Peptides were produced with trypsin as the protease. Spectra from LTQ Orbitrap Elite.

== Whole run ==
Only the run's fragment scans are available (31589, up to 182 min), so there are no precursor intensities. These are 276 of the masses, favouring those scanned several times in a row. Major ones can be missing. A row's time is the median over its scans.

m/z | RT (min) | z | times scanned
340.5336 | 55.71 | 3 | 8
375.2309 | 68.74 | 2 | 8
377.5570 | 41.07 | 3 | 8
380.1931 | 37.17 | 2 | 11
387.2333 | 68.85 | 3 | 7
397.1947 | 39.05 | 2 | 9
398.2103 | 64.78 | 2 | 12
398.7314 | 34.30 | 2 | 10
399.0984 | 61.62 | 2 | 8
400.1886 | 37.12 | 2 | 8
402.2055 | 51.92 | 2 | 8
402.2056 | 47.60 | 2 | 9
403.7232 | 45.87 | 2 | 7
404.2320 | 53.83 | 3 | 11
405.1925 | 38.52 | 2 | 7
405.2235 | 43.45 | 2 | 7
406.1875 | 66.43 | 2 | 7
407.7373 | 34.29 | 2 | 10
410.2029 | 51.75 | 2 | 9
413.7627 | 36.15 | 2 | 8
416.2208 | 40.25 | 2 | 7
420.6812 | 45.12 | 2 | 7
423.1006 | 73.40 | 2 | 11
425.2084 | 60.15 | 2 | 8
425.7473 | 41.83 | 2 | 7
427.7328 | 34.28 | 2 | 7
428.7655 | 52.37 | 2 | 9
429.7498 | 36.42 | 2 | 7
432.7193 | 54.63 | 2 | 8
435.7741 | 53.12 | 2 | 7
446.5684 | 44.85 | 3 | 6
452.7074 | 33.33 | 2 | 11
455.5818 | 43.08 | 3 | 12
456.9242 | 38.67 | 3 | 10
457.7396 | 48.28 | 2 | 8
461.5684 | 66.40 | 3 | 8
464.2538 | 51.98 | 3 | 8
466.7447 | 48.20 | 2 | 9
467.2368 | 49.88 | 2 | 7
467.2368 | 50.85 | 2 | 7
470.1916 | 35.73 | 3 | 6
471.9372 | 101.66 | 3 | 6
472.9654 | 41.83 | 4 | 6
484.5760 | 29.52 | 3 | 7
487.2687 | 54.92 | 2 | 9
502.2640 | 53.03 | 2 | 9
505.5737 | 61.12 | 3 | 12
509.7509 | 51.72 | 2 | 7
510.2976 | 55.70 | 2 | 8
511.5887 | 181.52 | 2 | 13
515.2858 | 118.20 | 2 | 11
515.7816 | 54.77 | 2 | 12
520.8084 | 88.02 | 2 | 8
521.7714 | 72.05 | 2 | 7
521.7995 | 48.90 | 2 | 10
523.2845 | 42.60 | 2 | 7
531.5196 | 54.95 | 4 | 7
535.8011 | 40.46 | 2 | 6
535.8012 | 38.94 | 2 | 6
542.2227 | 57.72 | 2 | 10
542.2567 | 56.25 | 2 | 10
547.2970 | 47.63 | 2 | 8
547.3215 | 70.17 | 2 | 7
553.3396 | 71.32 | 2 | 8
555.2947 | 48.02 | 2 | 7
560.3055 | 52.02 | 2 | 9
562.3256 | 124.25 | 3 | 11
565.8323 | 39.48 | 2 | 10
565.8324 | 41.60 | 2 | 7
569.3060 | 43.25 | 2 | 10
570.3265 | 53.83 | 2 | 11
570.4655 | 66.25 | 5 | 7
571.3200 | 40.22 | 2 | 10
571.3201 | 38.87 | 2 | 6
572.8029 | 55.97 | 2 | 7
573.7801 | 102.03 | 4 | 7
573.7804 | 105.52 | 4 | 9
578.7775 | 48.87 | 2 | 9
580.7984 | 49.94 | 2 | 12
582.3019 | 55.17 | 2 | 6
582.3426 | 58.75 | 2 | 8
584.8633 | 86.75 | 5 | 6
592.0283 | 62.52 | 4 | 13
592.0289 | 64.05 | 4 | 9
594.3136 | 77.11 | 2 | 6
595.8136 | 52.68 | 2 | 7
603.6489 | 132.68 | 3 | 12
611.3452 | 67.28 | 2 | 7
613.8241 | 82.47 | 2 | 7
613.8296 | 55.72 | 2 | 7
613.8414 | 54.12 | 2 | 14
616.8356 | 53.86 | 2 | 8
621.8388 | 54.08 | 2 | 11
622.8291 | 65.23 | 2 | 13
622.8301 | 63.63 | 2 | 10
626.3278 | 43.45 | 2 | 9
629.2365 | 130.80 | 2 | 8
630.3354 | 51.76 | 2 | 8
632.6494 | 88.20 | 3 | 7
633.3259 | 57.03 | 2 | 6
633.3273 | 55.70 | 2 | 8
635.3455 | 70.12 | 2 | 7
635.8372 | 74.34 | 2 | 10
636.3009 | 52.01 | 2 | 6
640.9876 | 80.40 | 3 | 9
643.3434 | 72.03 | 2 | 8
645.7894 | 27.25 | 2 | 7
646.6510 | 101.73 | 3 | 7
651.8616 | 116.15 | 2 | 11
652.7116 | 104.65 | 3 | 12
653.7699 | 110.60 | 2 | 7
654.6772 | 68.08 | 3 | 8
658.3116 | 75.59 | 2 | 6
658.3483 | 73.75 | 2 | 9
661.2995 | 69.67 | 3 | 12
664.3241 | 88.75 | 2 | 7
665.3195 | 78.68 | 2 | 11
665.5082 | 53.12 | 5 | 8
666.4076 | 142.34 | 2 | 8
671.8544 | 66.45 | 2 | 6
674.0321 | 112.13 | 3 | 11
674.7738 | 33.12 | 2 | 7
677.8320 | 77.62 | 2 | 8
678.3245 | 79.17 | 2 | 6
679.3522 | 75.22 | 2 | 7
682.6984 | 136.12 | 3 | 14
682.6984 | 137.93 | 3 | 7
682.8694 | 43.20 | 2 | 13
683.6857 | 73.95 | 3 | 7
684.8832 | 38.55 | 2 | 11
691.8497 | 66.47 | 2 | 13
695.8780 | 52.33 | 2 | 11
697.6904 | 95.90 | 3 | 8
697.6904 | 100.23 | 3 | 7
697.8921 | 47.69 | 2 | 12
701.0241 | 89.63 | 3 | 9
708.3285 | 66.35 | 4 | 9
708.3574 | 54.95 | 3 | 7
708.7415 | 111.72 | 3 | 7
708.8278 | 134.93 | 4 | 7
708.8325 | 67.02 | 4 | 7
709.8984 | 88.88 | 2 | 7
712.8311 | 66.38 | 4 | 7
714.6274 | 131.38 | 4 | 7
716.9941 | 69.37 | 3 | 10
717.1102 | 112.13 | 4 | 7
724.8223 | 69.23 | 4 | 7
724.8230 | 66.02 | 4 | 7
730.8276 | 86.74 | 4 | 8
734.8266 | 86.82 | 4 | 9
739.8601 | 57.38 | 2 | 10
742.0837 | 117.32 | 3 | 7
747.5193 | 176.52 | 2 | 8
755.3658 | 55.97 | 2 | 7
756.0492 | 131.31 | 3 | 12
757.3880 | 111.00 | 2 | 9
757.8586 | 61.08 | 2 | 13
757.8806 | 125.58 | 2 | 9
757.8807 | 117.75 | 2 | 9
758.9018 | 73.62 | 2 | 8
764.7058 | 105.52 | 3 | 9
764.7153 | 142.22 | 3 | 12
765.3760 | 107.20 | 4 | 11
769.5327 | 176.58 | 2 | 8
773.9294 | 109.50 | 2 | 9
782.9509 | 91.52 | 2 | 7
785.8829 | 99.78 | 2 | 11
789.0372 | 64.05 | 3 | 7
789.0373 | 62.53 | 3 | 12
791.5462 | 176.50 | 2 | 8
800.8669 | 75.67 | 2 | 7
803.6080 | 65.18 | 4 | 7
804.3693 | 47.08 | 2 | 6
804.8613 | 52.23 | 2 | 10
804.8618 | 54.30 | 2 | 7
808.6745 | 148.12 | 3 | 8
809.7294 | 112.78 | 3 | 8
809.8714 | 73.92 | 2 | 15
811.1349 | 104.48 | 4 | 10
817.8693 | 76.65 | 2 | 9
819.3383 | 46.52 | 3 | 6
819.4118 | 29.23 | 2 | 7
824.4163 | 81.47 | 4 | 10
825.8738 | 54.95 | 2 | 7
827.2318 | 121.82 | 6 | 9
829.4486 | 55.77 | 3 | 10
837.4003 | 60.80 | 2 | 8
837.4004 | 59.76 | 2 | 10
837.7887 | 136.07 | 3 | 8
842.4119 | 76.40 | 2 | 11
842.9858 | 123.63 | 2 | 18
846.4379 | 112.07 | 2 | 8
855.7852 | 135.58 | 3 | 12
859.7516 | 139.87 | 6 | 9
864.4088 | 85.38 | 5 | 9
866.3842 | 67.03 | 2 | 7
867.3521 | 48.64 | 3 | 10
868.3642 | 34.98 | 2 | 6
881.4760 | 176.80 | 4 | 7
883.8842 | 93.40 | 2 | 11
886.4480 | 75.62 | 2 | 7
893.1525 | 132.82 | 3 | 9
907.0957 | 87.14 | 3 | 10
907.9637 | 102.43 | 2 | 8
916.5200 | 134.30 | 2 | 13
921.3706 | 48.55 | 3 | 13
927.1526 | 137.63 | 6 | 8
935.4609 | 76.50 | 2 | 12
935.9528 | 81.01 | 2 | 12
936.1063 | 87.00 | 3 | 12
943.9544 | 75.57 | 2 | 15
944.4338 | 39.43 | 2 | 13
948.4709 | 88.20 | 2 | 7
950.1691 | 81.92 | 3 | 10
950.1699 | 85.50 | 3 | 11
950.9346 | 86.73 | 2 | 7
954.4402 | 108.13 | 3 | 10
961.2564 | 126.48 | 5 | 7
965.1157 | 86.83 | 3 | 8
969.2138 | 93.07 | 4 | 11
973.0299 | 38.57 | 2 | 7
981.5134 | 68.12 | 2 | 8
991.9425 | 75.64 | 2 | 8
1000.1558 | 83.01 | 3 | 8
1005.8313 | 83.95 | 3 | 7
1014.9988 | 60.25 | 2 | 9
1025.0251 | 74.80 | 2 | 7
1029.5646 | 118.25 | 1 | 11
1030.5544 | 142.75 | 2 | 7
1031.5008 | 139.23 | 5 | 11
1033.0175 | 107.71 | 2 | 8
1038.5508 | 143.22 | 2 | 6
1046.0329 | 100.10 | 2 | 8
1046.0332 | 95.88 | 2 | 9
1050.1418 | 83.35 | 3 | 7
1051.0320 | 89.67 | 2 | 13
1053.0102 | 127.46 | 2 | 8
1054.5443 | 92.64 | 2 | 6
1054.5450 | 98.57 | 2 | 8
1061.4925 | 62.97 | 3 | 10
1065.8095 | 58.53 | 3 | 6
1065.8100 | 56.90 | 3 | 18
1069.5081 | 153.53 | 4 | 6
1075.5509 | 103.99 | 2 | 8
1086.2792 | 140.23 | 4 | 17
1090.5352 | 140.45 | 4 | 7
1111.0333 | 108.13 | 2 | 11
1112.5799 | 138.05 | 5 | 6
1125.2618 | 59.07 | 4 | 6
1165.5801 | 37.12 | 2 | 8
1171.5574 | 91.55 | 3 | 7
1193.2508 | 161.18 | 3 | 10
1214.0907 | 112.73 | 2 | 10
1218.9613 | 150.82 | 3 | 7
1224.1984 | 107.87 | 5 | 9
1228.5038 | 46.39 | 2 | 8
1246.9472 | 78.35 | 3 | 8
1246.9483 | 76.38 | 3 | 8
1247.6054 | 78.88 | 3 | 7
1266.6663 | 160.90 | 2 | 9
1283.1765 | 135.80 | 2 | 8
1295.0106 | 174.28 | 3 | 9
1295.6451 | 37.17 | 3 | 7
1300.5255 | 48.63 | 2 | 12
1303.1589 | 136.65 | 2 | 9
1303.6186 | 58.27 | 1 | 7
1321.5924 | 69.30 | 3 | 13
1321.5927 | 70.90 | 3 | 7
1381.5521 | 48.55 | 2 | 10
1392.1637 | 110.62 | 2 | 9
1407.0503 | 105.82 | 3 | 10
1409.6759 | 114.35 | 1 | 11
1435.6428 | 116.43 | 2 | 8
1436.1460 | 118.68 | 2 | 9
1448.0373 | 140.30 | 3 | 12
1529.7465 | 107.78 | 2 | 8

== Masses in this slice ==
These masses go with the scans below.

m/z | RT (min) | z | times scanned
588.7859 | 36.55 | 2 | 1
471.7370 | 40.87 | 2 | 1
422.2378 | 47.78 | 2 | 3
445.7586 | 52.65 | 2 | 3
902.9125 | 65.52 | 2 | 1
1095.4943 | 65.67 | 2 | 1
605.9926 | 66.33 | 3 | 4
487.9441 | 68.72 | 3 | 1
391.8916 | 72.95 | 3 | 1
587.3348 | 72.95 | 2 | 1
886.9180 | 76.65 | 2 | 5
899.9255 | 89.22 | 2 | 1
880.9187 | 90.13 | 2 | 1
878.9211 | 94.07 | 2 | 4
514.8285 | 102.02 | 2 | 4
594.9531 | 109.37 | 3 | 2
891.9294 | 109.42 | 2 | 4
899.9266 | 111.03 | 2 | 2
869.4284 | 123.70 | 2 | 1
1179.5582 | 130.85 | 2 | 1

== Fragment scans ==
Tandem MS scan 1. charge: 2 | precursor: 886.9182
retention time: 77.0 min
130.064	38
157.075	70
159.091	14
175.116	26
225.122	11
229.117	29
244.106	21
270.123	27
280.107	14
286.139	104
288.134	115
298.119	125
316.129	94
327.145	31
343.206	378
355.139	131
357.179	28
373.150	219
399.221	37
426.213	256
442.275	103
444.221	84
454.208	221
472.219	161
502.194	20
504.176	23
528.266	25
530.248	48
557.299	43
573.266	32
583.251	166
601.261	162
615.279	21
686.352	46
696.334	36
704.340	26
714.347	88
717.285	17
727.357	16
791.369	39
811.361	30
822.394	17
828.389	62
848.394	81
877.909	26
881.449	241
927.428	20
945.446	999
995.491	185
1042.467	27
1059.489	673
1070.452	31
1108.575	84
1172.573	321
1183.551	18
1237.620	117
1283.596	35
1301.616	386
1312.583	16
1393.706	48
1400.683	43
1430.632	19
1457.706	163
Annotated peaks: 945.446 [y9], 1059.489 [y10], 1301.616 [y12], 343.206 [y3], 1172.573 [y11], 881.449 [y9-64], 454.208 [b4-18], 373.150 [b3], 995.491 [y10-64], 583.251 [b5-18], 1457.706 [y14], 601.261 [b5], 472.219 [b4], 355.139 [b3-18], 298.119 [b2-18], 1237.620 [y12-64], 288.134 [a2], 286.139 [int GVE], 442.275 [y4], 316.129 [b2], 714.347 [b6], 444.221 [a4], 1108.575 [y11-64], 848.394 [y8], 828.389 [b7], 1393.706 [y14-64], 530.248 [y10(2+)], 686.352 [a6], 557.299 [y5], 1400.683 [y13], 791.369 [y7], 399.221 [int GVEI], 696.334 [b6-18], 1283.596 [y12-18], 573.266 [a5], 811.361 [b7-17], 229.117 [int VE], 357.179 [int EIN], 1042.467 [y10-17], 704.340 [y6], 175.116 [y1], 877.909 [precursor-18(2+)], 504.176 [int PGSM[Oxidation]D], 244.106 [int WG], 927.428 [y9-18], 1430.632 [b13], 822.394 [y15(2+)], 159.091 [imm(W)]
Potential peptides: {"EWGVEINPGSM[Oxidation]DVPAR": "99%"}

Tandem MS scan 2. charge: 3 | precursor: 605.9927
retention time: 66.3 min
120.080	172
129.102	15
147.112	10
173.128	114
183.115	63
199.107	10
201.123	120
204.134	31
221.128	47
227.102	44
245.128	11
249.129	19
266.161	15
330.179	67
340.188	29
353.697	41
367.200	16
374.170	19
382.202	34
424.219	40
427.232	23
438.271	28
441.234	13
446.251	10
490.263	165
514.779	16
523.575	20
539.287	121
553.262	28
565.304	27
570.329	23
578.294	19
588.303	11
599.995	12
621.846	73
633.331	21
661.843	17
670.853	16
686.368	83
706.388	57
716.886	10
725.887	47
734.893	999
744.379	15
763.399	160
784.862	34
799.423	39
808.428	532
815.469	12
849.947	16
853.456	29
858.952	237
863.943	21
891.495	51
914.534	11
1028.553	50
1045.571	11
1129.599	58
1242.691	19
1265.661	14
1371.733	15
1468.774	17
Annotated peaks: 734.893 [y13(2+)], 808.428 [y14(2+)], 858.952 [y15(2+)], 120.080 [imm(F)], 490.263 [y13(3+)], 763.399 [y7], 539.287 [y14(3+)], 201.123 [b2], 173.128 [a2], 686.368 [y12(2+)], 621.846 [y11(2+)], 330.179 [b3-18], 183.115 [b2-18], 1129.599 [y10], 706.388 [int PEITHK], 891.495 [y8], 1028.553 [y9], 725.887 [y13-18(2+)], 227.102 [int PE], 424.219 [y4], 799.423 [y14-18(2+)], 382.202 [y7(2+)], 204.134 [y2], 340.188 [int PEI], 553.262 [y5], 565.304 [y10(2+)], 427.232 [b4-18], 578.294 [int PEITH], 1242.691 [y11], 374.170 [int FPE], 1468.774 [y13], 367.200 [y3], 514.779 [y9(2+)], 849.947 [y15-18(2+)], 129.102 [y1-18], 266.161 [int HK], 1371.733 [y12], 441.234 [int PEIT], 599.995 [precursor-18(3+)], 245.128 [int FP], 199.107 [int PE-28], 446.251 [y8(2+)], 147.112 [y1]
Potential peptides: {"VTFPEITHKPIEGYGK": "99%"}

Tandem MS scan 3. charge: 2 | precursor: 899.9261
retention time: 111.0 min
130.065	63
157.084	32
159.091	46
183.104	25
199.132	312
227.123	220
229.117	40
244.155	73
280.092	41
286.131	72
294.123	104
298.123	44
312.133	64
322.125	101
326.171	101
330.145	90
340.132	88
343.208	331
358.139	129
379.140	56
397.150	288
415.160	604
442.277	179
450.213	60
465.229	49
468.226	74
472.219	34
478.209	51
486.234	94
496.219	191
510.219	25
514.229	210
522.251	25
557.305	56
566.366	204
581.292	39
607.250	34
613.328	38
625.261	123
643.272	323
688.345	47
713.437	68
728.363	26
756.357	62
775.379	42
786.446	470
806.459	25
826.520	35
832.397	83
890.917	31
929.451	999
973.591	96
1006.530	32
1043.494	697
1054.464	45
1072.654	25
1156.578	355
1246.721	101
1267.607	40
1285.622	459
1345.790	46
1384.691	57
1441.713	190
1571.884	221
Relative to scan 1, this peptide measures about 26.02 Da heavier. The peaks in common include scan 1's y3, y4 and y5.
Annotated peaks: 929.451 [y9], 1043.494 [y10], 415.160 [b3], 1285.622 [y12], 1156.578 [y11], 343.208 [y3], 643.272 [b5], 397.150 [b3-18], 514.229 [b4], 496.219 [b4-18], 1441.713 [y14], 442.277 [y4], 358.139 [b2], 625.261 [b5-18], 486.234 [a4], 330.145 [a2], 340.132 [b2-18], 832.397 [y8], 756.357 [b6], 1384.691 [y13], 557.305 [y5], 465.229 [y9(2+)], 688.345 [y6], 159.091 [imm(W)], 775.379 [y7], 229.117 [int VE], 1267.607 [y12-18], 472.219 [int WGVE], 890.917 [precursor-18(2+)], 728.363 [a6], 522.251 [y10(2+)]
Potential peptides: {"[Acetyl]-EWGVEINPGSMDVPAR": "80%"}

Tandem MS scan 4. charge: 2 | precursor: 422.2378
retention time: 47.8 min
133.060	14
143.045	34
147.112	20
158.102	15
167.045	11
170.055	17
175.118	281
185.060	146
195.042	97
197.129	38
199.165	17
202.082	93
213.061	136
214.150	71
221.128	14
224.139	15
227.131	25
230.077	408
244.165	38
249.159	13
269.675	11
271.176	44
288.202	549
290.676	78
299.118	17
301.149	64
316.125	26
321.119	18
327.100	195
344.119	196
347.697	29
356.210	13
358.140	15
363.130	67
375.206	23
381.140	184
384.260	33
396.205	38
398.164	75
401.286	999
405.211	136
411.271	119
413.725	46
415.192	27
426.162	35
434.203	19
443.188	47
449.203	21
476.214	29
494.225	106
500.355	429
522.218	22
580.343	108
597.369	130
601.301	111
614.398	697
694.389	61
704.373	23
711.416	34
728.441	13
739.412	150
Annotated peaks: 401.286 [y3], 614.398 [y5], 288.202 [y2], 500.355 [y4], 230.077 [b2], 175.118 [y1], 344.119 [b3], 597.369 [y5-17], 202.082 [a2], 443.188 [b4], 413.725 [precursor-17(2+)], 271.176 [y2-17], 426.162 [b4-17], 711.416 [y6-17], 384.260 [y3-17], 415.192 [a4], 316.125 [a3], 728.441 [y6], 356.210 [y6-17(2+)]
Potential peptides: {"DNNVLLR": "99%"}

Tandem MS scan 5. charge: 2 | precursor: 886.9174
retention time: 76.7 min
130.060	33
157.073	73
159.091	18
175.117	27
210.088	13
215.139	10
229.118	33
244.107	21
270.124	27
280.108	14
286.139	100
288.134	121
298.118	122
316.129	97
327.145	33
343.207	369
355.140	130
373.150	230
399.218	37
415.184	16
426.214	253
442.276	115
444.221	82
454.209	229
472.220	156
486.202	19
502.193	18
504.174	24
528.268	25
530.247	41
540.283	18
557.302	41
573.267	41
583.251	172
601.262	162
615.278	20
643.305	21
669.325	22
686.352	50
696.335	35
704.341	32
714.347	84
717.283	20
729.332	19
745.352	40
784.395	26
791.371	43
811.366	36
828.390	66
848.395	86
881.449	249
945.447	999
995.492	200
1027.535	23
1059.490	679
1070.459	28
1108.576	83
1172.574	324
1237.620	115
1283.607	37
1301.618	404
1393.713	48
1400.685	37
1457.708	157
The same precursor as scan 1 and at about the same time. Recurring here: scan 1's y8, y9, y10, y10(2+), y11, y12, y13 and y14.
Annotated peaks: 945.447 [y9], 1059.490 [y10], 1301.618 [y12], 343.207 [y3], 1172.574 [y11], 881.449 [y9-64], 373.150 [b3], 454.209 [b4-18], 995.492 [y10-64], 583.251 [b5-18], 601.262 [b5], 1457.708 [y14], 472.220 [b4], 355.140 [b3-18], 298.118 [b2-18], 288.134 [a2], 442.276 [y4], 1237.620 [y12-64], 286.139 [int GVE], 316.129 [b2], 848.395 [y8], 714.347 [b6], 1108.576 [y11-64], 828.390 [b7], 686.352 [a6], 1393.713 [y14-64], 791.371 [y7], 557.302 [y5], 530.247 [y10(2+)], 573.267 [a5], 1400.685 [y13], 1283.607 [y12-18], 811.366 [b7-17], 696.335 [b6-18], 229.118 [int VE], 704.341 [y6], 175.117 [y1], 784.395 [y8-64], 504.174 [int PGSM[Oxidation]D], 244.107 [int WG], 540.283 [y5-17], 159.091 [imm(W)]
Potential peptides: {"EWGVEINPGSM[Oxidation]DVPAR": "99%"}

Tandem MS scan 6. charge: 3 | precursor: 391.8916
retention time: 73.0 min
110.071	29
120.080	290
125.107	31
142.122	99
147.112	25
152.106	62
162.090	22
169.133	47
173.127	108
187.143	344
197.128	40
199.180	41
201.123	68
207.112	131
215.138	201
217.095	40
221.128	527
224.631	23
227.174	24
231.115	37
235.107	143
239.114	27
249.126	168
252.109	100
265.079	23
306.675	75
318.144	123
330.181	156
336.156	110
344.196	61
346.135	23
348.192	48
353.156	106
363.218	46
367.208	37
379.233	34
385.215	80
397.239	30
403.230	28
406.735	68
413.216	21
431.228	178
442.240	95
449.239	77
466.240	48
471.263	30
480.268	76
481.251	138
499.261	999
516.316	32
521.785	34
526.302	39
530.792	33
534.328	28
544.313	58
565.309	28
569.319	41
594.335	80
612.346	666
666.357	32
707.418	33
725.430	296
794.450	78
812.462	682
Annotated peaks: 499.261 [y5], 812.462 [y8], 612.346 [y6], 187.143 [a2], 725.430 [y7], 120.080 [imm(F)], 215.138 [b2], 431.228 [b4-18], 330.181 [int FSL-18], 235.107 [int FS], 481.251 [y5-18], 207.112 [int FS-28], 318.144 [int TFS-18], 336.156 [int TFS], 173.127 [int SL-28], 353.156 [int GGHT], 252.109 [int GGH], 442.240 [y4], 385.215 [y3], 594.335 [y6-18], 794.450 [y8-18], 449.239 [b4], 480.268 [y9(2+)], 306.675 [y6(2+)], 406.735 [y8(2+)], 201.123 [int SL], 344.196 [b3-18], 544.313 [b5-18], 348.192 [int FSL], 363.218 [y7(2+)], 199.180 [int LL-28], 217.095 [int FS-18], 197.128 [b2-18], 367.208 [y3-18], 521.785 [y10-18(2+)], 530.792 [y10(2+)], 707.418 [y7-18], 471.263 [y9-18(2+)], 110.071 [imm(H)], 239.114 [int HT], 147.112 [y1], 227.174 [int LL]
Potential peptides: {"LTFSLLGGHTK": "99%"}

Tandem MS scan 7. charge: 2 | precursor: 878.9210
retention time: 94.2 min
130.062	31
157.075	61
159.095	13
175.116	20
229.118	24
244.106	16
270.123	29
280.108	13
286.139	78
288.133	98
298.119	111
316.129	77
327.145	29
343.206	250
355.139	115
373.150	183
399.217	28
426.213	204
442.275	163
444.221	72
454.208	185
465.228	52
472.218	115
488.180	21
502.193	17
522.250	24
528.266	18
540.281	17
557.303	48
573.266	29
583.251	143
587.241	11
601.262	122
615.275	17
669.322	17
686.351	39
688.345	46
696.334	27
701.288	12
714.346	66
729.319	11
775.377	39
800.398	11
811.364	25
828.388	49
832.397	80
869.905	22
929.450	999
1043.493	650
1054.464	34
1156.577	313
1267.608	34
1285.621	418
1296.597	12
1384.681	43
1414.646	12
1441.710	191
Against scan 5, the neutral mass is about 15.99 Da lighter. The peaks in common include scan 5's b4, b5, b6, b7, y1, y3, y4 and y5. Moved by the same mass: that scan's y6 to 688.345, y7 to 775.377, y8 to 832.397, y9 to 929.450, y10 to 1043.493.
Annotated peaks: 929.450 [y9], 1043.493 [y10], 1285.621 [y12], 1156.577 [y11], 343.206 [y3], 1441.710 [y14], 454.208 [b4-18], 373.150 [b3], 442.275 [y4], 583.251 [b5-18], 601.262 [b5], 472.218 [b4], 355.139 [b3-18], 298.119 [b2-18], 288.133 [a2], 832.397 [y8], 286.139 [int GVE], 316.129 [b2], 444.221 [a4], 714.346 [b6], 465.228 [y9(2+)], 828.388 [b7], 557.303 [y5], 688.345 [y6], 1384.681 [y13], 775.377 [y7], 686.351 [a6], 1267.608 [y12-18], 573.266 [a5], 696.334 [b6-18], 811.364 [b7-17], 229.118 [int VE], 522.250 [y10(2+)], 488.180 [int PGSMD], 175.116 [y1], 540.281 [y5-17], 244.106 [int WG], 800.398 [a7]
Potential peptides: {"EWGVEINPGSMDVPAR": "99%"}

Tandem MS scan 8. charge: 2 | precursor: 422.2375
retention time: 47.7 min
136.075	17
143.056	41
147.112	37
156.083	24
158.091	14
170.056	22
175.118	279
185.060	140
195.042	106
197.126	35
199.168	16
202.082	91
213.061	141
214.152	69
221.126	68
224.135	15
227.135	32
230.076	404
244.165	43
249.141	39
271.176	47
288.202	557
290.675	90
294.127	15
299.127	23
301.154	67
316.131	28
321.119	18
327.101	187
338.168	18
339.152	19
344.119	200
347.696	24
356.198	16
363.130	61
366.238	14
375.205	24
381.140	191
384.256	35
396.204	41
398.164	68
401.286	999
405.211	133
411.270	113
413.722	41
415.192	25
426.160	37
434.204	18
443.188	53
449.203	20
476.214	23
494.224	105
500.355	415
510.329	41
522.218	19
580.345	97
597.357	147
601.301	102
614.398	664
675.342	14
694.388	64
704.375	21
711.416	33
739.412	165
Same precursor as scan 4 and at about the same time. Shared peaks include that scan's b2, b3, b4, y1, y2, y3, y4 and y5.
Annotated peaks: 401.286 [y3], 614.398 [y5], 288.202 [y2], 500.355 [y4], 230.076 [b2], 175.118 [y1], 344.119 [b3], 202.082 [a2], 443.188 [b4], 271.176 [y2-17], 413.722 [precursor-17(2+)], 426.160 [b4-17], 384.256 [y3-17], 711.416 [y6-17], 415.192 [a4], 158.091 [y1-17]
Potential peptides: {"DNNVLLR": "99%"}

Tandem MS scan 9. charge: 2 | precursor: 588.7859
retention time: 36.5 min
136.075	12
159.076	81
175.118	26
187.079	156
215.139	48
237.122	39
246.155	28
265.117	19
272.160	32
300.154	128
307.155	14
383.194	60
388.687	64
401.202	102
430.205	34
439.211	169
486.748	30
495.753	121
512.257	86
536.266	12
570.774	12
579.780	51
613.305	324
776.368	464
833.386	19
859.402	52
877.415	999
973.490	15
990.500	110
Annotated peaks: 877.415 [y7], 776.368 [y6], 613.305 [y5], 439.211 [y7(2+)], 300.154 [b3], 495.753 [y8(2+)], 990.500 [y8], 401.202 [b4], 512.257 [y4], 159.076 [a2], 388.687 [y6(2+)], 383.194 [b4-18], 859.402 [y7-18], 579.780 [precursor-18(2+)], 215.139 [int IT], 237.122 [int TY-28], 430.205 [y7-18(2+)], 272.160 [a3], 486.748 [y8-18(2+)], 246.155 [y2], 175.118 [y1], 265.117 [int TY], 307.155 [y5(2+)], 136.075 [imm(Y)]
Potential peptides: {"DAITYTEHAR": "99%"}

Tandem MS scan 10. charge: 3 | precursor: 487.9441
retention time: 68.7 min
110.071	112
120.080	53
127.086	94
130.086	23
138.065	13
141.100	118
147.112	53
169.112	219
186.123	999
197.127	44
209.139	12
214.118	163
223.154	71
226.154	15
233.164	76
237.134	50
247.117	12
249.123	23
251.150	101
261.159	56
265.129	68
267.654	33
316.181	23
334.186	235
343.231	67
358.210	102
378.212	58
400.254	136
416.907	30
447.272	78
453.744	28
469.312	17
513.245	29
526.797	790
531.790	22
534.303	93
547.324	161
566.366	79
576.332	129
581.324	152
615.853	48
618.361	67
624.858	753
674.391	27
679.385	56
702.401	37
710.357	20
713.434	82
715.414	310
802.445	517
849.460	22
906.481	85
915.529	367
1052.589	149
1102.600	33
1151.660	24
Annotated peaks: 186.123 [a2], 526.797 [y10(2+)], 624.858 [y12(2+)], 802.445 [y8], 915.529 [y9], 715.414 [y7], 334.186 [int PVH], 214.118 [b2], 547.324 [y5], 1052.589 [y10], 400.254 [y4], 576.332 [y11(2+)], 110.071 [imm(H)], 358.210 [y7(2+)], 251.150 [int HI], 534.303 [int PVHIS], 447.272 [int PVHI], 223.154 [int HI-28], 343.231 [y3], 618.361 [y6], 120.080 [imm(F)], 147.112 [y1], 237.134 [int VH], 615.853 [y12-18(2+)], 197.127 [int VP], 416.907 [y12(3+)], 674.391 [y13(2+)], 1151.660 [y11], 130.086 [y1-17], 531.790 [b10(2+)], 209.139 [int VH-28]
Potential peptides: {"NVPVHISPAFGPVK": "99%"}

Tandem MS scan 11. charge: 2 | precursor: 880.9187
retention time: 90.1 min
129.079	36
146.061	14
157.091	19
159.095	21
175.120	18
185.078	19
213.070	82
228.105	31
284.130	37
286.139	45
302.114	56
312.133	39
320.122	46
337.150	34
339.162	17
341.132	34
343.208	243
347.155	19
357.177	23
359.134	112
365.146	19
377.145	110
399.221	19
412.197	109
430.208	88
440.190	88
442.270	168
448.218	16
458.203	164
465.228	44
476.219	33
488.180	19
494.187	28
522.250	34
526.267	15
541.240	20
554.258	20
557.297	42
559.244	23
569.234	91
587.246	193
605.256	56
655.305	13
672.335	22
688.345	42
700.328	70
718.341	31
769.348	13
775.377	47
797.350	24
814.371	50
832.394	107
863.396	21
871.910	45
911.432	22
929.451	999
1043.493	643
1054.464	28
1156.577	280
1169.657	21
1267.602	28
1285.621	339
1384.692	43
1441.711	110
Compared with scan 7, the neutral mass is about 4.00 Da heavier. Shared peaks include that scan's y7, y9(2+), y10, y10(2+), y11, y12, y13 and y14. Shifted by that mass: scan 7's b2 to 320.122, b3 to 377.145, b4 to 476.219, b5 to 605.256, b6 to 718.341.
Annotated peaks: 1043.493 [y10], 1285.621 [y12], 1156.577 [y11], 343.208 [y3], 587.246 [b5-18], 458.203 [b4-18], 359.134 [b3-18], 377.145 [b3], 1441.711 [y14], 700.328 [b6-18], 302.114 [b2-18], 605.256 [b5], 814.371 [b7-18], 775.377 [y7], 320.122 [b2], 286.139 [int GVE], 871.910 [precursor-18(2+)], 465.228 [y9(2+)], 1384.692 [y13], 688.345 [y6], 522.250 [y10(2+)], 476.219 [b4], 718.341 [b6], 1267.602 [y12-18], 357.177 [int EIN], 911.432 [b8-18], 488.180 [int PGSMD], 399.221 [int GVEI], 175.120 [y1], 448.218 [a4]
Potential peptides: {"EW[Trp->Kynurenin]GVEINPGSMDVPAR": "90%"}

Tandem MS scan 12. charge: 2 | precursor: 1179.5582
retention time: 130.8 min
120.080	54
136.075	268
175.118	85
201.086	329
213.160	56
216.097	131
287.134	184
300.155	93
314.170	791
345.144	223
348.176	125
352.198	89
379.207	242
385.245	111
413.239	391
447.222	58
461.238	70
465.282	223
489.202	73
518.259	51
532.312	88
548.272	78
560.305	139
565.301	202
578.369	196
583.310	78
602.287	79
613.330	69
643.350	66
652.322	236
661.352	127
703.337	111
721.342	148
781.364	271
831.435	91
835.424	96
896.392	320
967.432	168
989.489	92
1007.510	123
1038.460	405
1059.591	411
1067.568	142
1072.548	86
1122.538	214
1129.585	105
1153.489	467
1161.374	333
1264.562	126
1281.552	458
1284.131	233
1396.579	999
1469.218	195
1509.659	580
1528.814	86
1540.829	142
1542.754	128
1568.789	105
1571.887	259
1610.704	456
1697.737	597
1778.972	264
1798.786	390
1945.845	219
Annotated peaks: 1396.579 [y12], 314.170 [b3], 1697.737 [y15], 1509.659 [y13], 1153.489 [y10], 1281.552 [y11], 1610.704 [y14], 1038.460 [y9], 413.239 [b4], 1798.786 [y16], 201.086 [b2], 896.392 [y7], 781.364 [y6], 379.207 [y3], 652.322 [y5], 1945.845 [y17], 967.432 [y8], 560.305 [b5], 661.352 [b6], 385.245 [a4], 831.435 [b8-18], 532.312 [a5], 175.118 [y1], 643.350 [b6-18], 213.160 [int IV], 120.080 [imm(F)]
Potential peptides: {"AEIVFTSTLDQDAADESWGFR": "50%", "AEVIFTSTLDQDAADESWGFR": "40%"}
The fragments do not clearly separate these candidates.

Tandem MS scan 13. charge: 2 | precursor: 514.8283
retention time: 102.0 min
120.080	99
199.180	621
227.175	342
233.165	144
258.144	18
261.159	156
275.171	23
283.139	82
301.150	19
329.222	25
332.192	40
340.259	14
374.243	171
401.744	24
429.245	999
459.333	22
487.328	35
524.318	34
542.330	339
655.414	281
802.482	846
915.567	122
Annotated peaks: 429.245 [y4], 802.482 [y7], 199.180 [a2], 227.175 [b2], 542.330 [y5], 655.414 [y6], 374.243 [b3], 261.159 [int LF], 233.165 [int LF-28], 915.567 [y8], 120.080 [imm(F)], 283.139 [int PGQ], 332.192 [y3], 487.328 [b4], 401.744 [y7(2+)], 275.171 [y2], 459.333 [a4], 258.144 [y2-17]
Potential peptides: {"LLFLLPGQK": "90%", "IIFLLPGQK": "10%"}
The sequence fits with Ile and with Leu.

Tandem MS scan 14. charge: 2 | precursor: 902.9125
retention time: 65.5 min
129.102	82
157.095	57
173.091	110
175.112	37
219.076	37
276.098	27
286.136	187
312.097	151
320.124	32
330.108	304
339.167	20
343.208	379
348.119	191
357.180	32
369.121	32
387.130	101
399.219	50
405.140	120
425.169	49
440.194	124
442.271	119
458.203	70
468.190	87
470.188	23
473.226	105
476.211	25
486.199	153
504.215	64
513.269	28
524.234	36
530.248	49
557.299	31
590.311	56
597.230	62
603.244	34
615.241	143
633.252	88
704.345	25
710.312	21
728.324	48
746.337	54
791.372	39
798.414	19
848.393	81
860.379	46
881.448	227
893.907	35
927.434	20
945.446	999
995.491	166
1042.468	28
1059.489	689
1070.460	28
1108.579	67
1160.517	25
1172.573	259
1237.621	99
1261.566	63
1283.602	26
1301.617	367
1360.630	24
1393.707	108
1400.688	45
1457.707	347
Against scan 1, the neutral mass is about 31.99 Da heavier. Shared peaks include scan 1's y8, y9, y10, y10(2+), y11, y12, y13 and y14. Shifted by that mass: that scan's b2 to 348.119, b3 to 405.140, b5 to 633.252, b6 to 746.337, b7 to 860.379.
Annotated peaks: 945.446 [y9], 1059.489 [y10], 343.208 [y3], 1301.617 [y12], 1457.707 [y14], 330.108 [b2-18], 1172.573 [y11], 881.448 [y9-64], 348.119 [b2], 995.491 [y10-64], 486.199 [b4-18], 615.241 [b5-18], 405.140 [b3], 1393.707 [y14-64], 473.226 [y9(2+)], 387.130 [b3-18], 1237.621 [y12-64], 633.252 [b5], 848.393 [y8], 1108.579 [y11-64], 746.337 [b6], 530.248 [y10(2+)], 728.324 [b6-18], 860.379 [b7], 1400.688 [y13], 791.372 [y7], 893.907 [precursor-18(2+)], 603.244 [int PGSM[Oxidation]DV], 320.124 [a2], 557.299 [y5], 1042.468 [y10-17], 276.098 [int W[Dioxidation]G], 1283.602 [y12-18], 704.345 [y6], 927.434 [y9-18]
Potential peptides: {"EW[Dioxidation]GVEINPGSM[Oxidation]DVPAR": "90%"}

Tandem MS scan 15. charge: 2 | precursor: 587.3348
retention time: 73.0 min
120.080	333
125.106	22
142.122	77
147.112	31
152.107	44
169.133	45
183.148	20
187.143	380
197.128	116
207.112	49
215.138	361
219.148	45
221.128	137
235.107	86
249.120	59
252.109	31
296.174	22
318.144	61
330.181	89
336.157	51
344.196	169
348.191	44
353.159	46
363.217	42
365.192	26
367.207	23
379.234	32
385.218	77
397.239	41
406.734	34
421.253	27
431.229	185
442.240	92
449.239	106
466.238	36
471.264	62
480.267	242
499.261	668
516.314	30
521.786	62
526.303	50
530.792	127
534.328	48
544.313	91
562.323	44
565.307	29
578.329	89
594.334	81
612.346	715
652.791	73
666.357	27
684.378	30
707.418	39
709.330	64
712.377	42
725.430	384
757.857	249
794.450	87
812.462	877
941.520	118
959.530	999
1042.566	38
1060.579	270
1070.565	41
The same neutral mass as scan 6, at another charge and at about the same time. Shared peaks include scan 6's y5, y6, y7, y7(2+), y8, y8(2+), y9(2+) and y10(2+).
Annotated peaks: 959.530 [y9], 812.462 [y8], 612.346 [y6], 499.261 [y5], 725.430 [y7], 187.143 [a2], 215.138 [b2], 120.080 [imm(F)], 1060.579 [y10], 480.267 [y9(2+)], 431.229 [b4-18], 344.196 [b3-18], 530.792 [y10(2+)], 941.520 [y9-18], 197.128 [b2-18], 449.239 [b4], 442.240 [y4], 544.313 [b5-18], 330.181 [int FSL-18], 578.329 [precursor-18(2+)], 794.450 [y8-18], 235.107 [int FS], 594.334 [y6-18], 385.218 [y3], 521.786 [y10-18(2+)], 471.264 [y9-18(2+)], 318.144 [int TFS-18], 336.157 [int TFS], 207.112 [int FS-28], 534.328 [a5], 353.159 [int GGHT], 348.191 [int FSL], 562.323 [b5], 363.217 [y7(2+)], 707.418 [y7-18], 1042.566 [y10-18], 406.734 [y8(2+)], 147.112 [y1], 252.109 [int GGH], 365.192 [int LGGH], 367.207 [y3-18]
Potential peptides: {"LTFSLLGGHTK": "99%"}

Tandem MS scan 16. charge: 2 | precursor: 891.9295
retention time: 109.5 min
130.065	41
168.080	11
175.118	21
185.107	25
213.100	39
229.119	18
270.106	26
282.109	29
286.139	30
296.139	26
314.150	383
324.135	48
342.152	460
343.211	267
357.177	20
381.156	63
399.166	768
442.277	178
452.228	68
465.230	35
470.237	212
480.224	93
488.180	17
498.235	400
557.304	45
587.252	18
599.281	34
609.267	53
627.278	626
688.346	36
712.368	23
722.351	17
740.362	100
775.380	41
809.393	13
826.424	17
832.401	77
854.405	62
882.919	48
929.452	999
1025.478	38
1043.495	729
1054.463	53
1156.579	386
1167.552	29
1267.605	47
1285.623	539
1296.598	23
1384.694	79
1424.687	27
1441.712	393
Relative to scan 7, this peptide measures about 26.02 Da heavier. The peaks in common include scan 7's y8, y9, y9(2+), y10, y11, y12, y13 and y14. Shifted by that mass: that scan's b3 to 399.166, b4 to 498.235, b5 to 627.278, b6 to 740.362, b7 to 854.405.
Annotated peaks: 929.452 [y9], 399.166 [b3], 1043.495 [y10], 627.278 [b5], 1285.623 [y12], 498.235 [b4], 1441.712 [y14], 1156.579 [y11], 314.150 [a2], 343.211 [y3], 470.237 [a4], 442.277 [y4], 740.362 [b6], 480.224 [b4-18], 1384.694 [y13], 832.401 [y8], 381.156 [b3-18], 854.405 [b7], 609.267 [b5-18], 882.919 [precursor-18(2+)], 324.135 [b2-18], 1267.605 [y12-18], 557.304 [y5], 775.380 [y7], 1025.478 [y10-18], 688.346 [y6], 465.230 [y9(2+)], 599.281 [a5], 286.139 [int GVE], 1424.687 [y14-17], 712.368 [a6], 175.118 [y1], 357.177 [int EIN], 587.252 [int PGSMDV], 229.119 [int VE], 722.351 [b6-18], 488.180 [int PGSMD]
Potential peptides: {"[Delta:H(2)C(2)]-EWGVEINPGSMDVPAR": "90%"}

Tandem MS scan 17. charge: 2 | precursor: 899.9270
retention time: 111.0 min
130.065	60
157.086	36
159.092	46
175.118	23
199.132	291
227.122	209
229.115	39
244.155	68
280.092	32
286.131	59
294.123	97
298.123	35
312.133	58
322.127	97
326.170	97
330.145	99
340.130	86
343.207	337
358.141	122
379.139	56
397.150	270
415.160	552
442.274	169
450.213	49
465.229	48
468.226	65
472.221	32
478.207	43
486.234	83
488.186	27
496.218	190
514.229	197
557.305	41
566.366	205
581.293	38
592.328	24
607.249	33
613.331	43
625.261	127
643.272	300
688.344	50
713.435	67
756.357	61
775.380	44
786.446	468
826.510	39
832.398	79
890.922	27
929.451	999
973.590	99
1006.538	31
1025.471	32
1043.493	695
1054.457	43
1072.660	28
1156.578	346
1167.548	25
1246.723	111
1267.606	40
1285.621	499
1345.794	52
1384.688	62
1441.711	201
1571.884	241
Relative to scan 7, this peptide measures about 42.01 Da heavier. The peaks in common include scan 7's y8, y9, y9(2+), y10, y11, y12, y13 and y14. Shifted by that mass: scan 7's b2 to 358.141, b3 to 415.160, b4 to 514.229, b5 to 643.272, b6 to 756.357.
Annotated peaks: 929.451 [y9], 1043.493 [y10], 415.160 [b3], 1285.621 [y12], 1156.578 [y11], 343.207 [y3], 643.272 [b5], 397.150 [b3-18], 1441.711 [y14], 514.229 [b4], 496.218 [b4-18], 442.274 [y4], 625.261 [b5-18], 358.141 [b2], 330.145 [a2], 340.130 [b2-18], 486.234 [a4], 832.398 [y8], 1384.688 [y13], 756.357 [b6], 688.344 [y6], 465.229 [y9(2+)], 159.092 [imm(W)], 775.380 [y7], 557.305 [y5], 1267.606 [y12-18], 472.221 [int WGVE], 890.922 [precursor-18(2+)], 175.118 [y1]
Potential peptides: {"[Acetyl]-EWGVEINPGSMDVPAR": "85%"}

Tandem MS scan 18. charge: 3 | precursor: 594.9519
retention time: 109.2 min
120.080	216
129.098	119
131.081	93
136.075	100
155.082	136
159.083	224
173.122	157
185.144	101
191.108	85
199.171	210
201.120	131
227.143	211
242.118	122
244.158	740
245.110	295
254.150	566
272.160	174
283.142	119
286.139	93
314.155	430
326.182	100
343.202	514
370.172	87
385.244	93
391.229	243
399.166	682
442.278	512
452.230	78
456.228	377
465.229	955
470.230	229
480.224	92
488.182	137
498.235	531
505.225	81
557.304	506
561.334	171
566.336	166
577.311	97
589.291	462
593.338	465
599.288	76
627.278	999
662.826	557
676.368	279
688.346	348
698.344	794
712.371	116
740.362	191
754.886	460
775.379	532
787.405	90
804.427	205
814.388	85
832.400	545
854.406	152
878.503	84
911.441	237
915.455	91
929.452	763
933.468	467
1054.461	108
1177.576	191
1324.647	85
The same neutral mass as scan 16, at another charge and at about the same time. Shared peaks include scan 16's b7, y4, y5, y6, y7, y8, y9 and y9(2+).
Annotated peaks: 627.278 [b5], 465.229 [y9(2+)], 929.452 [y9], 399.166 [b3], 832.400 [y8], 775.379 [y7], 498.235 [b4], 442.278 [y4], 557.304 [y5], 456.228 [y9-18(2+)], 688.346 [y6], 911.441 [y9-18], 740.362 [b6], 854.406 [b7], 488.182 [int PGSMD], 155.082 [int PG], 712.371 [a6], 326.182 [y3-17], 286.139 [int GVE], 480.224 [b4-18]
Potential peptides: {"[Delta:H(2)C(2)]-EWGVEINPGSMDVPAR": "85%"}

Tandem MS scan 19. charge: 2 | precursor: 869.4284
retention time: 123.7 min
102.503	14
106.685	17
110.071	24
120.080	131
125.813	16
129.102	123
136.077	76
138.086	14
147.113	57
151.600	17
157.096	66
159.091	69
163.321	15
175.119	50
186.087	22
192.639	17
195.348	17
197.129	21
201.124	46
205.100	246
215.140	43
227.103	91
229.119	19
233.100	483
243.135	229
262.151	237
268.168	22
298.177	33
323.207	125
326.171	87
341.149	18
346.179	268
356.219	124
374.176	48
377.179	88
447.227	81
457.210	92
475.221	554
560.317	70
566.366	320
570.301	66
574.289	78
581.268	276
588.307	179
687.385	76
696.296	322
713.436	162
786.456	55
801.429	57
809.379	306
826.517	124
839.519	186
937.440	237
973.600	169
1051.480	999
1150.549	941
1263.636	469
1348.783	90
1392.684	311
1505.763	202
Annotated peaks: 1051.480 [y9], 1150.549 [y10], 475.221 [b4], 233.100 [b2], 1263.636 [y11], 696.296 [y6], 1392.684 [y12], 809.379 [y7], 581.268 [y5], 346.179 [b3], 205.100 [a2], 262.151 [y2], 937.440 [y8], 243.135 [int LE], 1505.763 [y13], 588.307 [b5], 120.080 [imm(F)], 356.219 [int LEI], 457.210 [b4-18], 377.179 [y3], 447.227 [a4], 687.385 [b6], 570.301 [b5-18], 175.119 [y1], 374.176 [int MLE], 201.124 [int LD-28], 215.140 [int LE-28], 229.119 [int LD]
Potential peptides: {"TMLEIVNQLDGFDSR": "99%"}

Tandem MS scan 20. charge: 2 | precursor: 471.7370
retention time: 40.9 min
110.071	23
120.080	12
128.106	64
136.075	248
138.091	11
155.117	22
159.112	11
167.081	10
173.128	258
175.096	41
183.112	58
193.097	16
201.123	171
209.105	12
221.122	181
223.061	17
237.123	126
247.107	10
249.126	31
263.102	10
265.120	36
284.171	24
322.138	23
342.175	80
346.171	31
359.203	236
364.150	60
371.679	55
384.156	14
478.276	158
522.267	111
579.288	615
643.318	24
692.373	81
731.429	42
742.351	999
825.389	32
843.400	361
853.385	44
Annotated peaks: 742.351 [y6], 579.288 [y5], 843.400 [y7], 173.128 [a2], 136.075 [imm(Y)], 359.203 [y3], 201.123 [b2], 237.123 [int TY-28], 522.267 [y4], 342.175 [y3-17], 183.112 [b2-18], 371.679 [y6(2+)], 265.120 [int TY], 825.389 [y7-18], 322.138 [int TYG], 384.156 [int YGY], 247.107 [int TY-18]
Potential peptides: {"VTYGYPSR": "99%"}

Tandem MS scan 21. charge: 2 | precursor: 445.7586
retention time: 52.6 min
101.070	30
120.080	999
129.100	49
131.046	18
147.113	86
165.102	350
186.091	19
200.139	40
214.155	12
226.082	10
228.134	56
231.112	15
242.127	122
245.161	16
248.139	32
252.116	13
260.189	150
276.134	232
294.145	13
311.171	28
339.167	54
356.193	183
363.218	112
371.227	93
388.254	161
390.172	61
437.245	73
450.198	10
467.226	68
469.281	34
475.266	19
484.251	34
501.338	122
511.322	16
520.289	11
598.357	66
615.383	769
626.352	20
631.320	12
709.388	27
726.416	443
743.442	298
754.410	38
Annotated peaks: 120.080 [imm(F)], 615.383 [y5], 726.416 [y6-17], 743.442 [y6], 276.134 [b2], 356.193 [int QNI], 388.254 [y3], 501.338 [y4], 371.227 [y3-17], 147.113 [y1], 437.245 [precursor-17(2+)], 598.357 [y5-17], 390.172 [b3], 228.134 [int NI], 200.139 [int NI-28], 484.251 [int QNIQ], 248.139 [a2], 101.070 [imm(Q)], 631.320 [b5]
Potential peptides: {"FQNIQLK": "99%"}

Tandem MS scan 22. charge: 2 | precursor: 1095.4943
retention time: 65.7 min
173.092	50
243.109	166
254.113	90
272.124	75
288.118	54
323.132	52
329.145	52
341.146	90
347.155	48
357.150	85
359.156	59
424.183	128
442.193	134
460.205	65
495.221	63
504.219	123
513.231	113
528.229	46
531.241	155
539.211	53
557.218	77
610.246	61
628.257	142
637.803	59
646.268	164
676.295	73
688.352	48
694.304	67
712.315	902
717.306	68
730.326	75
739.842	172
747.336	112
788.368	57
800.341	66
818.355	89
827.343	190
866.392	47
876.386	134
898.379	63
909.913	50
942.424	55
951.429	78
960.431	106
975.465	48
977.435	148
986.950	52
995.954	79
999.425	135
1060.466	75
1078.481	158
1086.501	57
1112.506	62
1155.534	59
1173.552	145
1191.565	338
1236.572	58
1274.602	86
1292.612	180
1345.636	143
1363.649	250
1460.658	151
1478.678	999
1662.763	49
Annotated peaks: no ion series assigned
Potential peptides: no confident match

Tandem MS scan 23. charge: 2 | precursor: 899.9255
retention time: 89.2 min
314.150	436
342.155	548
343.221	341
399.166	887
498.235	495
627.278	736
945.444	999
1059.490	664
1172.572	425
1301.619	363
Annotated peaks: 945.444 [y9], 399.166 [b3], 627.278 [b5], 1059.490 [y10], 498.235 [b4], 314.150 [a2], 1172.572 [y11], 1301.619 [y12]
Potential peptides: {"[Delta:H(2)C(2)]-EWGVEINPGSM[Oxidation]DVPAR": "20%", "[Delta:H(2)C(2)]-EWGVEINP[Oxidation]GSMDVPAR": "15%"}
These differ only in where the modification sits.

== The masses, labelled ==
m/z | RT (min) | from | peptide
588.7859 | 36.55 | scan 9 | DAITYTEHAR
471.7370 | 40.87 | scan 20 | VTYGYPSR
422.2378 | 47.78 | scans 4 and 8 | DNNVLLR
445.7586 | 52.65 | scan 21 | FQNIQLK
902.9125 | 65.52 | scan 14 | EW[Dioxidation]GVEINPGSM[Oxidation]DVPAR
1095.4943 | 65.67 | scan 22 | unknown
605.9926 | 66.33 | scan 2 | VTFPEITHKPIEGYGK
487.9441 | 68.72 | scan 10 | NVPVHISPAFGPVK
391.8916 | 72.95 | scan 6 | LTFSLLGGHTK
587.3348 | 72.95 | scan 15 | LTFSLLGGHTK
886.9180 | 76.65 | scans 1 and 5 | EWGVEINPGSM[Oxidation]DVPAR
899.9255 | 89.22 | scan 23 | [Delta:H(2)C(2)]-EWGVEINPGSM[Oxidation]DVPAR (only a guess)
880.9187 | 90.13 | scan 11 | EW[Trp->Kynurenin]GVEINPGSMDVPAR
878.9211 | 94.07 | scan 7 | EWGVEINPGSMDVPAR
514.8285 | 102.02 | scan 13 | LLFLLPGQK
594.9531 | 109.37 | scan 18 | [Delta:H(2)C(2)]-EWGVEINPGSMDVPAR
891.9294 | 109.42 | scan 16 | [Delta:H(2)C(2)]-EWGVEINPGSMDVPAR
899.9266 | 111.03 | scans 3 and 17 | [Acetyl]-EWGVEINPGSMDVPAR
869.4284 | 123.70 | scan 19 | TMLEIVNQLDGFDSR
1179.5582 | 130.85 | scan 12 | AEIVFTSTLDQDAADESWGFR (uncertain)